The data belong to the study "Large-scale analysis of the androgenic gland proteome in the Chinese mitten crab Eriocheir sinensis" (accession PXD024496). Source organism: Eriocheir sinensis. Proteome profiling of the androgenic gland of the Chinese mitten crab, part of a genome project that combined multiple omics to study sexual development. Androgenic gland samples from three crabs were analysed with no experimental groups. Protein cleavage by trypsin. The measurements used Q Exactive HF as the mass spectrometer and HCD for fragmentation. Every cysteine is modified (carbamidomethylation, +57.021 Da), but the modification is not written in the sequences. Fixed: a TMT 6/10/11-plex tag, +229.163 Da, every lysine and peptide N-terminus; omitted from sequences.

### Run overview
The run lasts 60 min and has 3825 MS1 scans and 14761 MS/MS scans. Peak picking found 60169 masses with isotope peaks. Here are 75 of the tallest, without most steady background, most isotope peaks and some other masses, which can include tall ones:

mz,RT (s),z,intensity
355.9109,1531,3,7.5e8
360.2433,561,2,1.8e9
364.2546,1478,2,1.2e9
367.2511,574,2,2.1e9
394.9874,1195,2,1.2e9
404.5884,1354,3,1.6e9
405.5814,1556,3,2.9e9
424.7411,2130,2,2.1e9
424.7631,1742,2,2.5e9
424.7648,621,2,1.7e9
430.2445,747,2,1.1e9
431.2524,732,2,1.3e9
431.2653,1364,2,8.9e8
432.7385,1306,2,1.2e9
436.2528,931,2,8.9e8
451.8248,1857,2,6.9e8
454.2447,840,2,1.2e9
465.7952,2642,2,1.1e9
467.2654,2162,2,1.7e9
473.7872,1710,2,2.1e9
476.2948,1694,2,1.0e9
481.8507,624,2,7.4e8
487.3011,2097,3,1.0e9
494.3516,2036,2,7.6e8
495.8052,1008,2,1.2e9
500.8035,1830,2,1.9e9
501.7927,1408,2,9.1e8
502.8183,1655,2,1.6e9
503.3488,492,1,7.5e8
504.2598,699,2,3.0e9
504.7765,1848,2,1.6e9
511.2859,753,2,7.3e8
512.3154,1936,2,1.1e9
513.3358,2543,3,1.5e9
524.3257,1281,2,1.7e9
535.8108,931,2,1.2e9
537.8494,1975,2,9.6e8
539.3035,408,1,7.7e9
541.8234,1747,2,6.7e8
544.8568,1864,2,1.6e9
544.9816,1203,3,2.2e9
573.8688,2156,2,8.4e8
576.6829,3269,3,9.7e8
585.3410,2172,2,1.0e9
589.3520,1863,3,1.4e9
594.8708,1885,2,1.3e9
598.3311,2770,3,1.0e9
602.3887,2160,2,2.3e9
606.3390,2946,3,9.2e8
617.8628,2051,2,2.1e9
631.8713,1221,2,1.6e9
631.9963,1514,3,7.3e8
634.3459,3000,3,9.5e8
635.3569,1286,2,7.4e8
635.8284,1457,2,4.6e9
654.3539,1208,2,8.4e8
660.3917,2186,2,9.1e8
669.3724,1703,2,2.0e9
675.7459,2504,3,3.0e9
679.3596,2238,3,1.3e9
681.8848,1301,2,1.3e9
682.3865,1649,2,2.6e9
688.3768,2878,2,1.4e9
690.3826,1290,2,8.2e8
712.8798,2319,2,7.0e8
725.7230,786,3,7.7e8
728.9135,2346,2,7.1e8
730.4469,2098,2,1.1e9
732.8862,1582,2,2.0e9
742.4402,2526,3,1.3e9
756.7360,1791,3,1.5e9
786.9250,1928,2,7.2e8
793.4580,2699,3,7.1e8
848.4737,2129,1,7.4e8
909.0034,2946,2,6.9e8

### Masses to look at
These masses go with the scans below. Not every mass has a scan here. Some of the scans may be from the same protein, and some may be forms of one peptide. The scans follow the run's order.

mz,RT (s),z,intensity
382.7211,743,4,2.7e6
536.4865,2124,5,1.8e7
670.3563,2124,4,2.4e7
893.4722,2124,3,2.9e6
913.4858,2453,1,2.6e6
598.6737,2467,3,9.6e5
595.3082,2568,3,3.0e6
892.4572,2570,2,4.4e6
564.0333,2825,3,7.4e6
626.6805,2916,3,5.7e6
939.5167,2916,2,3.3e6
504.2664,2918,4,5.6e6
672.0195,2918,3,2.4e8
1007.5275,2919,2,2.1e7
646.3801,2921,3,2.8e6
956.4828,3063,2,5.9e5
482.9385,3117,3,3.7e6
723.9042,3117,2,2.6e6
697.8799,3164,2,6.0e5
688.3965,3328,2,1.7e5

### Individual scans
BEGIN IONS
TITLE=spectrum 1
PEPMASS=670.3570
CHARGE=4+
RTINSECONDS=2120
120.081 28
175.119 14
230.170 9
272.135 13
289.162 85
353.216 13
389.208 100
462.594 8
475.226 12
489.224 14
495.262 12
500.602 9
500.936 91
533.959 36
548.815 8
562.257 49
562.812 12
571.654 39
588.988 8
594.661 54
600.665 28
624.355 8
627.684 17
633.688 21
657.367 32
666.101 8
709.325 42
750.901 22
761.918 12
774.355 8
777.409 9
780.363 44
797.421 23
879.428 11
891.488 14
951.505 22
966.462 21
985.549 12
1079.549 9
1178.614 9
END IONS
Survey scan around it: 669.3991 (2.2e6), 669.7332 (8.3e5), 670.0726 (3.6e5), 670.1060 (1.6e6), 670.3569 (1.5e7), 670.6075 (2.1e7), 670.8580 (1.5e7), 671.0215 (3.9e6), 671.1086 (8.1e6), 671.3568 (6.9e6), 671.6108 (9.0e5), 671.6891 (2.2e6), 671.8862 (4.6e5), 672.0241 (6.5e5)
Fragment ions: 120.081 [Imm-F], 175.119 [y1], 230.170 [cleaved tag], 272.135 [y2-NH3], 289.162 [y2], 389.208 [b4²⁺], 462.594 [b7³⁺], 475.226 [y4], 500.936 [b8³⁺], 533.959 [b9³⁺], 562.257 [y5], 571.654 [b10³⁺], 588.988 [y14³⁺], 600.665 [b11³⁺], 633.688 [b12³⁺], 657.367 [b13³⁺], 666.101 [precursor-NH3⁴⁺], 709.325 [y6], 750.901 [b8²⁺], 777.409 [b4], 780.363 [y7], 797.421 [b17³⁺], 879.428 [y8], 891.488 [b11-H2O²⁺], 951.505 [y15²⁺], 966.462 [y9], 985.549 [b13²⁺], 1079.549 [y10], 1178.614 [y11]
Potential peptides:
1) RFEDHNKDVLSVAFSADNR (confidence 99%)

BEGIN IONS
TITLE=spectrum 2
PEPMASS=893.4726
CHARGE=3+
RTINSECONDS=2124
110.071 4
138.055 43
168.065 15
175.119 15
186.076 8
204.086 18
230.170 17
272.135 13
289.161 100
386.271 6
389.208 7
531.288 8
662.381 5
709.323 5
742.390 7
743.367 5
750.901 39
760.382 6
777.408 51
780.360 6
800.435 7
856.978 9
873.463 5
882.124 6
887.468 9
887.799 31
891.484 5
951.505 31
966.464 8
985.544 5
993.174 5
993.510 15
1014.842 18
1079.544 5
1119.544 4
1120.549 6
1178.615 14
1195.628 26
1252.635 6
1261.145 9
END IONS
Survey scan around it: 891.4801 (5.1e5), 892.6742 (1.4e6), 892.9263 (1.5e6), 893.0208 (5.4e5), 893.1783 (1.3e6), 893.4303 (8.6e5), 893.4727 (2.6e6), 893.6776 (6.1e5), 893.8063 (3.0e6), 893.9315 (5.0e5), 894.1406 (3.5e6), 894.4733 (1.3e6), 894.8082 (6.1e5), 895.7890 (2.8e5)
Same neutral mass as scan 1, in a different charge state and at about the same time. Recurring here: that scan's y1, y2, y6, y7, y9, y10, y11 and y15²⁺.
Fragment ions: 110.071 [Imm-H], 175.119 [y1], 230.170 [cleaved tag], 272.135 [y2-NH3], 289.161 [y2], 386.271 [b1], 389.208 [b4²⁺], 662.381 [b3], 709.323 [y6], 742.390 [b8-NH3²⁺], 750.901 [b8²⁺], 760.382 [b4-NH3], 777.408 [b4], 780.360 [y7], 800.435 [b9²⁺], 856.978 [b10²⁺], 887.468 [precursor-H2O³⁺], 887.799 [precursor-NH3³⁺], 891.484 [b11-H2O²⁺], 951.505 [y15²⁺], 966.464 [y9], 985.544 [b13²⁺], 1079.544 [y10], 1178.615 [y11], 1195.628 [b17²⁺]
Potential peptides:
1) RFEDHNKDVLSVAFSADNR (confidence 99%)

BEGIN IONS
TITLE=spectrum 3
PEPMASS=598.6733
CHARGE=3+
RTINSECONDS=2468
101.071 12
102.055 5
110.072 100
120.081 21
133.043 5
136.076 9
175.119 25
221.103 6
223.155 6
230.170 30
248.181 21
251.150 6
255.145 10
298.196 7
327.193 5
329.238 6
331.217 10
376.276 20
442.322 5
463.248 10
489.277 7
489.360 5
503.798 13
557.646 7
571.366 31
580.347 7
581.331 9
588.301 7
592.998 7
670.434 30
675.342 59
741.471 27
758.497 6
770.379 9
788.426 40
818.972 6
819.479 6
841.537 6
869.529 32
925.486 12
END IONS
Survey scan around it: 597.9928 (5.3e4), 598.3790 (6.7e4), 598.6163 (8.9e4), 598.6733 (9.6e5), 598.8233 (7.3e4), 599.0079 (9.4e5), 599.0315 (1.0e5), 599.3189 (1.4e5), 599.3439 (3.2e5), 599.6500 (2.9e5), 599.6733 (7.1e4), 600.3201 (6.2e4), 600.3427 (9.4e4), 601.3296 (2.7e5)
Fragment ions: 101.071 [Imm-Q], 102.055 [Imm-E], 110.072 [Imm-H], 175.119 [y1], 223.155 [int. HL-CO], 230.170 [cleaved tag], 251.150 [int. HL], 329.238 [b1], 442.322 [b2], 463.248 [y8²⁺], 489.277 [y4], 503.798 [b7²⁺], 571.366 [b3], 592.998 [precursor-NH3³⁺], 670.434 [b4], 675.342 [y6], 741.471 [b5], 788.426 [y7], 841.537 [a6], 869.529 [b6], 925.486 [y8]
Potential peptides:
1) VLEVAQHLGENTVR (confidence 99%)

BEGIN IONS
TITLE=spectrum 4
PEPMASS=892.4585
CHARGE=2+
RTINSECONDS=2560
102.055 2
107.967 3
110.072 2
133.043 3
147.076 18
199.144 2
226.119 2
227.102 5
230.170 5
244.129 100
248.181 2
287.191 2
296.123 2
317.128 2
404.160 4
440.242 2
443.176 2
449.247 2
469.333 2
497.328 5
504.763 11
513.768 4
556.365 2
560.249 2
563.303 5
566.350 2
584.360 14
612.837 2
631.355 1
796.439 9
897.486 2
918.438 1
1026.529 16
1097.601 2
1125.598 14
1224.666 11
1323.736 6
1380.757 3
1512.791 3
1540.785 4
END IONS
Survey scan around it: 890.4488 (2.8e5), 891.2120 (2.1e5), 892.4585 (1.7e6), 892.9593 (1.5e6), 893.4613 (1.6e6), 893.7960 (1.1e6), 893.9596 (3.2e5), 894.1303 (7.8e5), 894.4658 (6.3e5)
Fragment ions: 102.055 [Imm-E], 133.043 [Imm-C(cam)], 147.076 [y1], 199.144 [int. VV], 226.119 [y2-H2O], 227.102 [y2-NH3], 230.170 [cleaved tag], 244.129 [y2], 287.191 [b1], 317.128 [int. VGC], 404.160 [y3], 443.176 [int. PDTE], 469.333 [a3], 497.328 [b3], 556.365 [a4], 560.249 [y5], 566.350 [b4-H2O], 584.360 [b4], 796.439 [b6], 897.486 [b7], 1026.529 [b8], 1097.601 [a9], 1125.598 [b9], 1224.666 [b10], 1323.736 [b11], 1380.757 [b12], 1512.791 [a13], 1540.785 [b13]
Potential peptides:
1) GPLSPDTEVVVGCPQ (confidence 99%)

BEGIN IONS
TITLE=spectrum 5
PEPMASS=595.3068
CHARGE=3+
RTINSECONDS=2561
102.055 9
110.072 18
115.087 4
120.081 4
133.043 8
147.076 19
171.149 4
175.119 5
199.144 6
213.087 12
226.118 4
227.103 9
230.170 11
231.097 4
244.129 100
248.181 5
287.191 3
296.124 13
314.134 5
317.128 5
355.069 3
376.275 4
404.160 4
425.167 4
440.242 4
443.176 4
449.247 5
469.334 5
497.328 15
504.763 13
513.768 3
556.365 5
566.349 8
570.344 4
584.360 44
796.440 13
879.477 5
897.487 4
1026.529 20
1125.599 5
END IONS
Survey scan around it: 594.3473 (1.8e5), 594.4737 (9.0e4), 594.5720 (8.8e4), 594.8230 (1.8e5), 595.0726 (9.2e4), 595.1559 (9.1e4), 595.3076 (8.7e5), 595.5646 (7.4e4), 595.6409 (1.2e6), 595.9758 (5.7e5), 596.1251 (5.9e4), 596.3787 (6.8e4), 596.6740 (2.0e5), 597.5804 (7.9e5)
The same neutral mass as scan 4, at another charge and at about the same time. Recurring here: that scan's b4, b6, b7, b8, b9, y1, y2 and y3.
Fragment ions: 102.055 [Imm-E], 133.043 [Imm-C(cam)], 147.076 [y1], 171.149 [int. VV-CO], 199.144 [int. VV], 213.087 [int. PD], 226.118 [y2-H2O], 227.103 [y2-NH3], 230.170 [cleaved tag], 231.097 [int. TE], 244.129 [y2], 287.191 [b1], 296.124 [int. PDT-H2O], 314.134 [int. PDT], 317.128 [int. VGC], 404.160 [y3], 443.176 [int. PDTE], 469.334 [a3], 497.328 [b3], 556.365 [a4], 566.349 [b4-H2O], 584.360 [b4], 796.440 [b6], 879.477 [b7-H2O], 897.487 [b7], 1026.529 [b8], 1125.599 [b9]
Potential peptides:
1) GPLSPDTEVVVGCPQ (confidence 99%)

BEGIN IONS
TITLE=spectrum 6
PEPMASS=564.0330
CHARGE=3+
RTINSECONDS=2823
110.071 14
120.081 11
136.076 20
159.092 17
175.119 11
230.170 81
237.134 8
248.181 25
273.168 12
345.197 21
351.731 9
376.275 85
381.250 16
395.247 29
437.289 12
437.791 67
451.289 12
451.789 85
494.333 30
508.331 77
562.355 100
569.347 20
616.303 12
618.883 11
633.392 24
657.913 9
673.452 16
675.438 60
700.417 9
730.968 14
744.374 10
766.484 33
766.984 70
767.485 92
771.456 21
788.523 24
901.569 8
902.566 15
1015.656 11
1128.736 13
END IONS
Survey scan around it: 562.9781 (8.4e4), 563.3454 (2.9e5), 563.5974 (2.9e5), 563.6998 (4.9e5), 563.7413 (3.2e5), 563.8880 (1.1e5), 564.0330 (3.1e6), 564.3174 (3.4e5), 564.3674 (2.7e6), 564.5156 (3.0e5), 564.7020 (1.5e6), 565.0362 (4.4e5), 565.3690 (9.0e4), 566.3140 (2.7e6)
Fragment ions: 159.092 [Imm-W], 230.170 [cleaved tag], 273.168 [y2-NH3²⁺], 345.197 [b1], 351.731 [b2²⁺], 376.275 [y1], 395.247 [b3²⁺], 451.789 [b4²⁺], 508.331 [b5²⁺], 562.355 [y2], 657.913 [b7²⁺], 673.452 [y7²⁺], 675.438 [y3], 788.523 [y4], 902.566 [b4], 1015.656 [b5], 1128.736 [b6]
Potential peptides:
1) DKSLILWK (confidence 99%)

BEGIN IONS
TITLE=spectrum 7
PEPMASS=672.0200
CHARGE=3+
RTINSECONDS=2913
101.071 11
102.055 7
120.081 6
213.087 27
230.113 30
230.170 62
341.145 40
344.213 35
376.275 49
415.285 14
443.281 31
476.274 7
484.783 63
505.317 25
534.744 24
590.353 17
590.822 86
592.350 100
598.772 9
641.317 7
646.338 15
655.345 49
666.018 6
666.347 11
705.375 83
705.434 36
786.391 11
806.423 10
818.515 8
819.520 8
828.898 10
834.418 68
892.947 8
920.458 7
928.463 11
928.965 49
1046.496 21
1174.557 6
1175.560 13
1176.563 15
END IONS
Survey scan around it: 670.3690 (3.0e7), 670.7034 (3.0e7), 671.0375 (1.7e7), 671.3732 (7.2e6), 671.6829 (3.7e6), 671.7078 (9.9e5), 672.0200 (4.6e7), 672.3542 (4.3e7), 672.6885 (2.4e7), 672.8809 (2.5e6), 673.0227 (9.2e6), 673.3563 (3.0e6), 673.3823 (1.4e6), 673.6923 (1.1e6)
Fragment ions: none made
Potential peptides: unknown

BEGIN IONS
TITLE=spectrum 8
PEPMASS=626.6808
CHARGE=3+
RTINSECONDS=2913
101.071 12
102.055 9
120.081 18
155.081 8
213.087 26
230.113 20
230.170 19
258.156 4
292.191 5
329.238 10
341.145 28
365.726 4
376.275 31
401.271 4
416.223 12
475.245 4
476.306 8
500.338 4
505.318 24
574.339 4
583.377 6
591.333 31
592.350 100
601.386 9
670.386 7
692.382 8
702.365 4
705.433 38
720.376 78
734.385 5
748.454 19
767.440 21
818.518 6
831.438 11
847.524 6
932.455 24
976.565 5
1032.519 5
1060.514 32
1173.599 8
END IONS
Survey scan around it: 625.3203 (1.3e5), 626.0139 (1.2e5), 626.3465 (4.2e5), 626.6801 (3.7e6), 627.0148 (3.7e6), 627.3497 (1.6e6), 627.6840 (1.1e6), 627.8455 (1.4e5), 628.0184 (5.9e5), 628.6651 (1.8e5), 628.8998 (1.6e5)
Fragment ions: 101.071 [Imm-Q], 102.055 [Imm-E], 120.081 [Imm-F], 213.087 [int. PD], 230.170 [cleaved tag], 329.238 [b1], 341.145 [int. PDQ], 376.275 [y1], 476.306 [b2], 505.318 [y2], 574.339 [y3-H2O], 591.333 [b3], 592.350 [y3], 692.382 [a4], 702.365 [b4-H2O], 705.433 [y4], 720.376 [b4], 818.518 [y5], 932.455 [b6], 1032.519 [a7], 1060.514 [b7], 1173.599 [b8]
Potential peptides:
1) VFDEPDQLISEK (confidence 99%)

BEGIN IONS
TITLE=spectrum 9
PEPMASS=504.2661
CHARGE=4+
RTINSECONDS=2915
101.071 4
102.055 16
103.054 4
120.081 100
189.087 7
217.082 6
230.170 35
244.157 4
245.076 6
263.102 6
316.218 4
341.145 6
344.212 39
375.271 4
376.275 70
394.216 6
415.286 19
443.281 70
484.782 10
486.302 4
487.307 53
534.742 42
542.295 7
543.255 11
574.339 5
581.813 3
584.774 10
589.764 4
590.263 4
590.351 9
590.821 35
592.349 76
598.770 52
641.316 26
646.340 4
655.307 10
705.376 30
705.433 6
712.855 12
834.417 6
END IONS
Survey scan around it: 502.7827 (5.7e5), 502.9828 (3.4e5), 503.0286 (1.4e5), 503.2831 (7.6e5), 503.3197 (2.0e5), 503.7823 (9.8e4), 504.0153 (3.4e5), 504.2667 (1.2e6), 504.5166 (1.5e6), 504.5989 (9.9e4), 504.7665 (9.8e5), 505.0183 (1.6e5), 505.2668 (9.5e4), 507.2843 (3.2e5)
Fragment ions: none made
Potential peptides: unidentified

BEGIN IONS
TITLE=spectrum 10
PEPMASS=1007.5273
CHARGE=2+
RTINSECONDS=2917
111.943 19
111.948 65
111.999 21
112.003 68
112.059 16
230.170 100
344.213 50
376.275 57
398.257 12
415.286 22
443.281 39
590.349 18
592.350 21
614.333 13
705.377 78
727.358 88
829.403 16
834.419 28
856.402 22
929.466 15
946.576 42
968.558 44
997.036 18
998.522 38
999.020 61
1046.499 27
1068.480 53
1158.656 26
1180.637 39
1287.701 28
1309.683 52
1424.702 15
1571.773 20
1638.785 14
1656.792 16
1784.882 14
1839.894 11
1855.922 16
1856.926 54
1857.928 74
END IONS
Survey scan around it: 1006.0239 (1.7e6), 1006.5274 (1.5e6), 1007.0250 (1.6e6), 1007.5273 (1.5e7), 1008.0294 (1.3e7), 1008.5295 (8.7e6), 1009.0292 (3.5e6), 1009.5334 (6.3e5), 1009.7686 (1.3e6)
Compared with scan 8, this peptide measures about 136.02 Da heavier. Shared peaks include scan 8's y1 and y3. Moved by the same mass: that scan's b6 to 1068.480 (b7 here).
Fragment ions: 230.170 [cleaved tag], 344.213 [b1], 376.275 [y1], 415.286 [a2], 443.281 [b2], 590.349 [b3], 592.350 [y3], 705.377 [b4], 834.419 [b5], 946.576 [y6], 998.522 [precursor-H2O²⁺], 999.020 [precursor-NH3²⁺], 1068.480 [b7], 1180.637 [y8], 1309.683 [y9], 1424.702 [y10], 1571.773 [y11], 1638.785 [b12]
Potential peptides:
1) NVFDEPDQLISEK and a sodium ion in place of a proton (+21.982 Da), position not fixed by the fragments (confidence 90%)

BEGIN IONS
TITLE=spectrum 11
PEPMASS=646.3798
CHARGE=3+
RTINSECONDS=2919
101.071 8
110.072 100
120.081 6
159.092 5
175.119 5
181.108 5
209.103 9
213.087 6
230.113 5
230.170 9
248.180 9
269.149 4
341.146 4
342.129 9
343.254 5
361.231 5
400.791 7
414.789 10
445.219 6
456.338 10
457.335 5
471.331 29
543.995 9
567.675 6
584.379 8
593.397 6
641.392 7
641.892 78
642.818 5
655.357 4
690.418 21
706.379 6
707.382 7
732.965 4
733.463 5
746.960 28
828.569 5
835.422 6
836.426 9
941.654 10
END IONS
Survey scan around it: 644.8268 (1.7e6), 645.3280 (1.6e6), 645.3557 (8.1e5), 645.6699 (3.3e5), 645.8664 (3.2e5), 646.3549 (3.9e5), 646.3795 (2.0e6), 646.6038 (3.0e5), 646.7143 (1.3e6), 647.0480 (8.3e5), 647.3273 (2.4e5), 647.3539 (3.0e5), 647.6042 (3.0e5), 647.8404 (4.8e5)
Fragment ions: 110.072 [Imm-H], 120.081 [Imm-F], 181.108 [int. HA-CO], 209.103 [int. HA], 213.087 [int. DP], 230.170 [cleaved tag], 342.129 [int. PED], 414.789 [b4²⁺], 445.219 [y4], 471.331 [b5²⁺], 584.379 [b7²⁺], 641.892 [b8²⁺], 655.357 [y6], 690.418 [b9²⁺], 746.960 [b10²⁺], 828.569 [b4], 941.654 [b5]
Potential peptides:
1) KAGLLPEDPLHAAF (confidence 75%)

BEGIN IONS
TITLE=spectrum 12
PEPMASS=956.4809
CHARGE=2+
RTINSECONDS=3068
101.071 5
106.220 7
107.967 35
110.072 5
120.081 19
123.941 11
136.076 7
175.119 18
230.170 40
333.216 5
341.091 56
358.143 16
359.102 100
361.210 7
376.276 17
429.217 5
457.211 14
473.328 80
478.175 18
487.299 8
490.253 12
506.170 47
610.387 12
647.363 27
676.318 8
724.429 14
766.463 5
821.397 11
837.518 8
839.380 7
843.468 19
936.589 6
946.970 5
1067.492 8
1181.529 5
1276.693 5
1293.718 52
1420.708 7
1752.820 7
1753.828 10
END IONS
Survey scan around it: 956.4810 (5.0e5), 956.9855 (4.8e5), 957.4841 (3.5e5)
Fragment ions: 101.071 [Imm-Q], 136.076 [Imm-Y], 175.119 [y1], 230.170 [cleaved tag], 333.216 [a1], 361.210 [b1], 487.299 [y4], 490.253 [b2], 676.318 [b4], 839.380 [b5], 843.468 [y7], 946.970 [precursor-NH3²⁺], 1067.492 [b7], 1181.529 [b8], 1420.708 [y12]
Potential peptides:
1) MEGEYIDNLEQALR with an M+2 precursor (confidence 99%)

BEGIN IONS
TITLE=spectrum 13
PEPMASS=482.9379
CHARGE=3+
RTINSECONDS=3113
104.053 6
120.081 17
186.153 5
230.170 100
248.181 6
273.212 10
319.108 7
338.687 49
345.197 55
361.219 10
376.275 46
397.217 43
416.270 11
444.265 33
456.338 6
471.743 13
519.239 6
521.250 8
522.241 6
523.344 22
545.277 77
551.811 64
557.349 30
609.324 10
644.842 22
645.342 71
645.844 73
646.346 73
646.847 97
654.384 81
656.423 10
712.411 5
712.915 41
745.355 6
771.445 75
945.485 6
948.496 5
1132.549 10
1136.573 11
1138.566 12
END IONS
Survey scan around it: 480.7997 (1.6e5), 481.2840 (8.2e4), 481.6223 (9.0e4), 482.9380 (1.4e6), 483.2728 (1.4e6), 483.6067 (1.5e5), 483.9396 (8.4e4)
Fragment ions: 104.053 [Imm-M], 120.081 [Imm-F], 230.170 [cleaved tag], 345.197 [b1], 376.275 [y1], 416.270 [a2], 444.265 [b2], 523.344 [y2], 551.811 [y7²⁺], 557.349 [b3], 654.384 [y3], 656.423 [b4]
Potential peptides:
1) DVIVDMFK with a sodium ion in place of a proton (+21.982 Da) (unlocalised) (confidence 90%)

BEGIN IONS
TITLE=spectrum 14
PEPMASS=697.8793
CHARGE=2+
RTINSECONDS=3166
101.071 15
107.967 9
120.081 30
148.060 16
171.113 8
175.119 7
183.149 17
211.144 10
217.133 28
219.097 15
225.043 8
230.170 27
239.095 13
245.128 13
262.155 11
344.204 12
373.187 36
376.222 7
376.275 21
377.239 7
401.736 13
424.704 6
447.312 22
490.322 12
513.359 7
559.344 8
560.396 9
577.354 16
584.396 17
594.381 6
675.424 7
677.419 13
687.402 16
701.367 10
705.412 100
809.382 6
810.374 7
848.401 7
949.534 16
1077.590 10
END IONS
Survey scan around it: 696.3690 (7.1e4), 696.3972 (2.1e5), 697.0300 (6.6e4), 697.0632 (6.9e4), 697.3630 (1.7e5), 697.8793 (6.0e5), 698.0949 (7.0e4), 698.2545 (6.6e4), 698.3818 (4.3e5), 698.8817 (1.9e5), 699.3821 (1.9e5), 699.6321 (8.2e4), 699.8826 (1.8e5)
Fragment ions: 101.071 [Imm-Q], 120.081 [Imm-F], 148.060 [y1], 219.097 [y2], 230.170 [cleaved tag], 373.187 [int. QPF], 377.239 [b1], 490.322 [b2], 559.344 [b3-H2O], 577.354 [b3], 677.419 [a4], 687.402 [b4-H2O], 705.412 [b4], 949.534 [b6], 1077.590 [b7]
Potential peptides:
1) FLSQPFQVAE (confidence 99%)

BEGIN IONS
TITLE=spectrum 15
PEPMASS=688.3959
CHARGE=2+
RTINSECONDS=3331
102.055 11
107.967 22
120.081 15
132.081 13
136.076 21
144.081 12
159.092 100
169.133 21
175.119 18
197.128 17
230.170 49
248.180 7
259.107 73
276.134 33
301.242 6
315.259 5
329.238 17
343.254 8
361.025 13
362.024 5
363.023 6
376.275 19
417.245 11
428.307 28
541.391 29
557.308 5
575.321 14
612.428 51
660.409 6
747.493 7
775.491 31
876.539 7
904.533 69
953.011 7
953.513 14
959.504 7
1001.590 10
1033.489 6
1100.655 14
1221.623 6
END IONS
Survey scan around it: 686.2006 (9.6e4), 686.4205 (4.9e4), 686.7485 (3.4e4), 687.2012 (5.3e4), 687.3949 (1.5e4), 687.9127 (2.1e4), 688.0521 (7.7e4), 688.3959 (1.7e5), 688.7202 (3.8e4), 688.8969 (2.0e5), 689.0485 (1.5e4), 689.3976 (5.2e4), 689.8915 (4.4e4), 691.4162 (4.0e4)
Fragment ions: 102.055 [Imm-E], 136.076 [Imm-Y], 159.092 [Imm-W], 169.133 [int. PV-CO], 197.128 [int. PV], 230.170 [cleaved tag], 276.134 [y2], 301.242 [a1], 329.238 [b1], 428.307 [b2], 541.391 [b3], 612.428 [b4], 747.493 [a5], 775.491 [b5], 876.539 [a6], 904.533 [b6], 1001.590 [b7], 1100.655 [b8]
Potential peptides:
1) VVIAYEPVWA (confidence 99%)

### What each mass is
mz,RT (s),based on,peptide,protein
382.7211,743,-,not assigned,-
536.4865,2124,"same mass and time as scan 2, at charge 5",RFEDHNKDVLSVAFSADNR,Small ribosomal subunit protein RACK1 (A0A0N9EIN2)
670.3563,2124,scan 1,RFEDHNKDVLSVAFSADNR,Small ribosomal subunit protein RACK1 (A0A0N9EIN2)
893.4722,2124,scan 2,RFEDHNKDVLSVAFSADNR,Small ribosomal subunit protein RACK1 (A0A0N9EIN2)
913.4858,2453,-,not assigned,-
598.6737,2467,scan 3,VLEVAQHLGENTVR,ATPase
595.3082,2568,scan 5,GPLSPDTEVVVGCPQ,Triosephosphate isomerase (E2IQA7)
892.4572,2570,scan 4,GPLSPDTEVVVGCPQ,Triosephosphate isomerase (E2IQA7)
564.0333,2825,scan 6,DKSLILWK,Small ribosomal subunit protein RACK1 (A0A0N9EIN2)
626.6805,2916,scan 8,VFDEPDQLISEK,Triosephosphate isomerase (E2IQA7)
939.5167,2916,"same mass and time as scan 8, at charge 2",VFDEPDQLISEK,Triosephosphate isomerase (E2IQA7)
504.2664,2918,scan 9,not assigned,-
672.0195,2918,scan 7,not assigned,-
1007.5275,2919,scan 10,NVFDEPDQLISEK with a sodium ion in place of a proton (+21.982 Da) (unlocalised),Triosephosphate isomerase (E2IQA7)
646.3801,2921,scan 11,KAGLLPEDPLHAAF (uncertain),"PGDS, if the peptide is right"
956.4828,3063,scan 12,MEGEYIDNLEQALR with an M+2 precursor,Serpin (J9PCS4)
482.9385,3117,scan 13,DVIVDMFK with a sodium ion in place of a proton (+21.982 Da) (unlocalised),PGDS
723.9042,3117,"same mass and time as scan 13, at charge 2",DVIVDMFK with a sodium ion in place of a proton (+21.982 Da) (unlocalised),PGDS
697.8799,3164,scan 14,FLSQPFQVAE,ATPase
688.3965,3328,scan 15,VVIAYEPVWA,Triosephosphate isomerase (E2IQA7)

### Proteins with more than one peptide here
- Scans 1, 2 and 6: 2 peptides of Small ribosomal subunit protein RACK1 (A0A0N9EIN2, Eriocheir sinensis). These scans cover residues 37-44 and 100-118 of its 318 residues.
- Scans 3 and 14: 2 peptides of ATP synthase subunit beta (ATPase, A0AAF0Z413, Eriocheir sinensis). These scans cover residues 93-106 and 460-469 of its 525 residues.
- Scans 4, 5, 8, 10 and 15: 4 peptides of Triosephosphate isomerase (E2IQA7, Eriocheir sinensis). These scans cover residues 31-45, 100-112 and 160-169 of its 248 residues.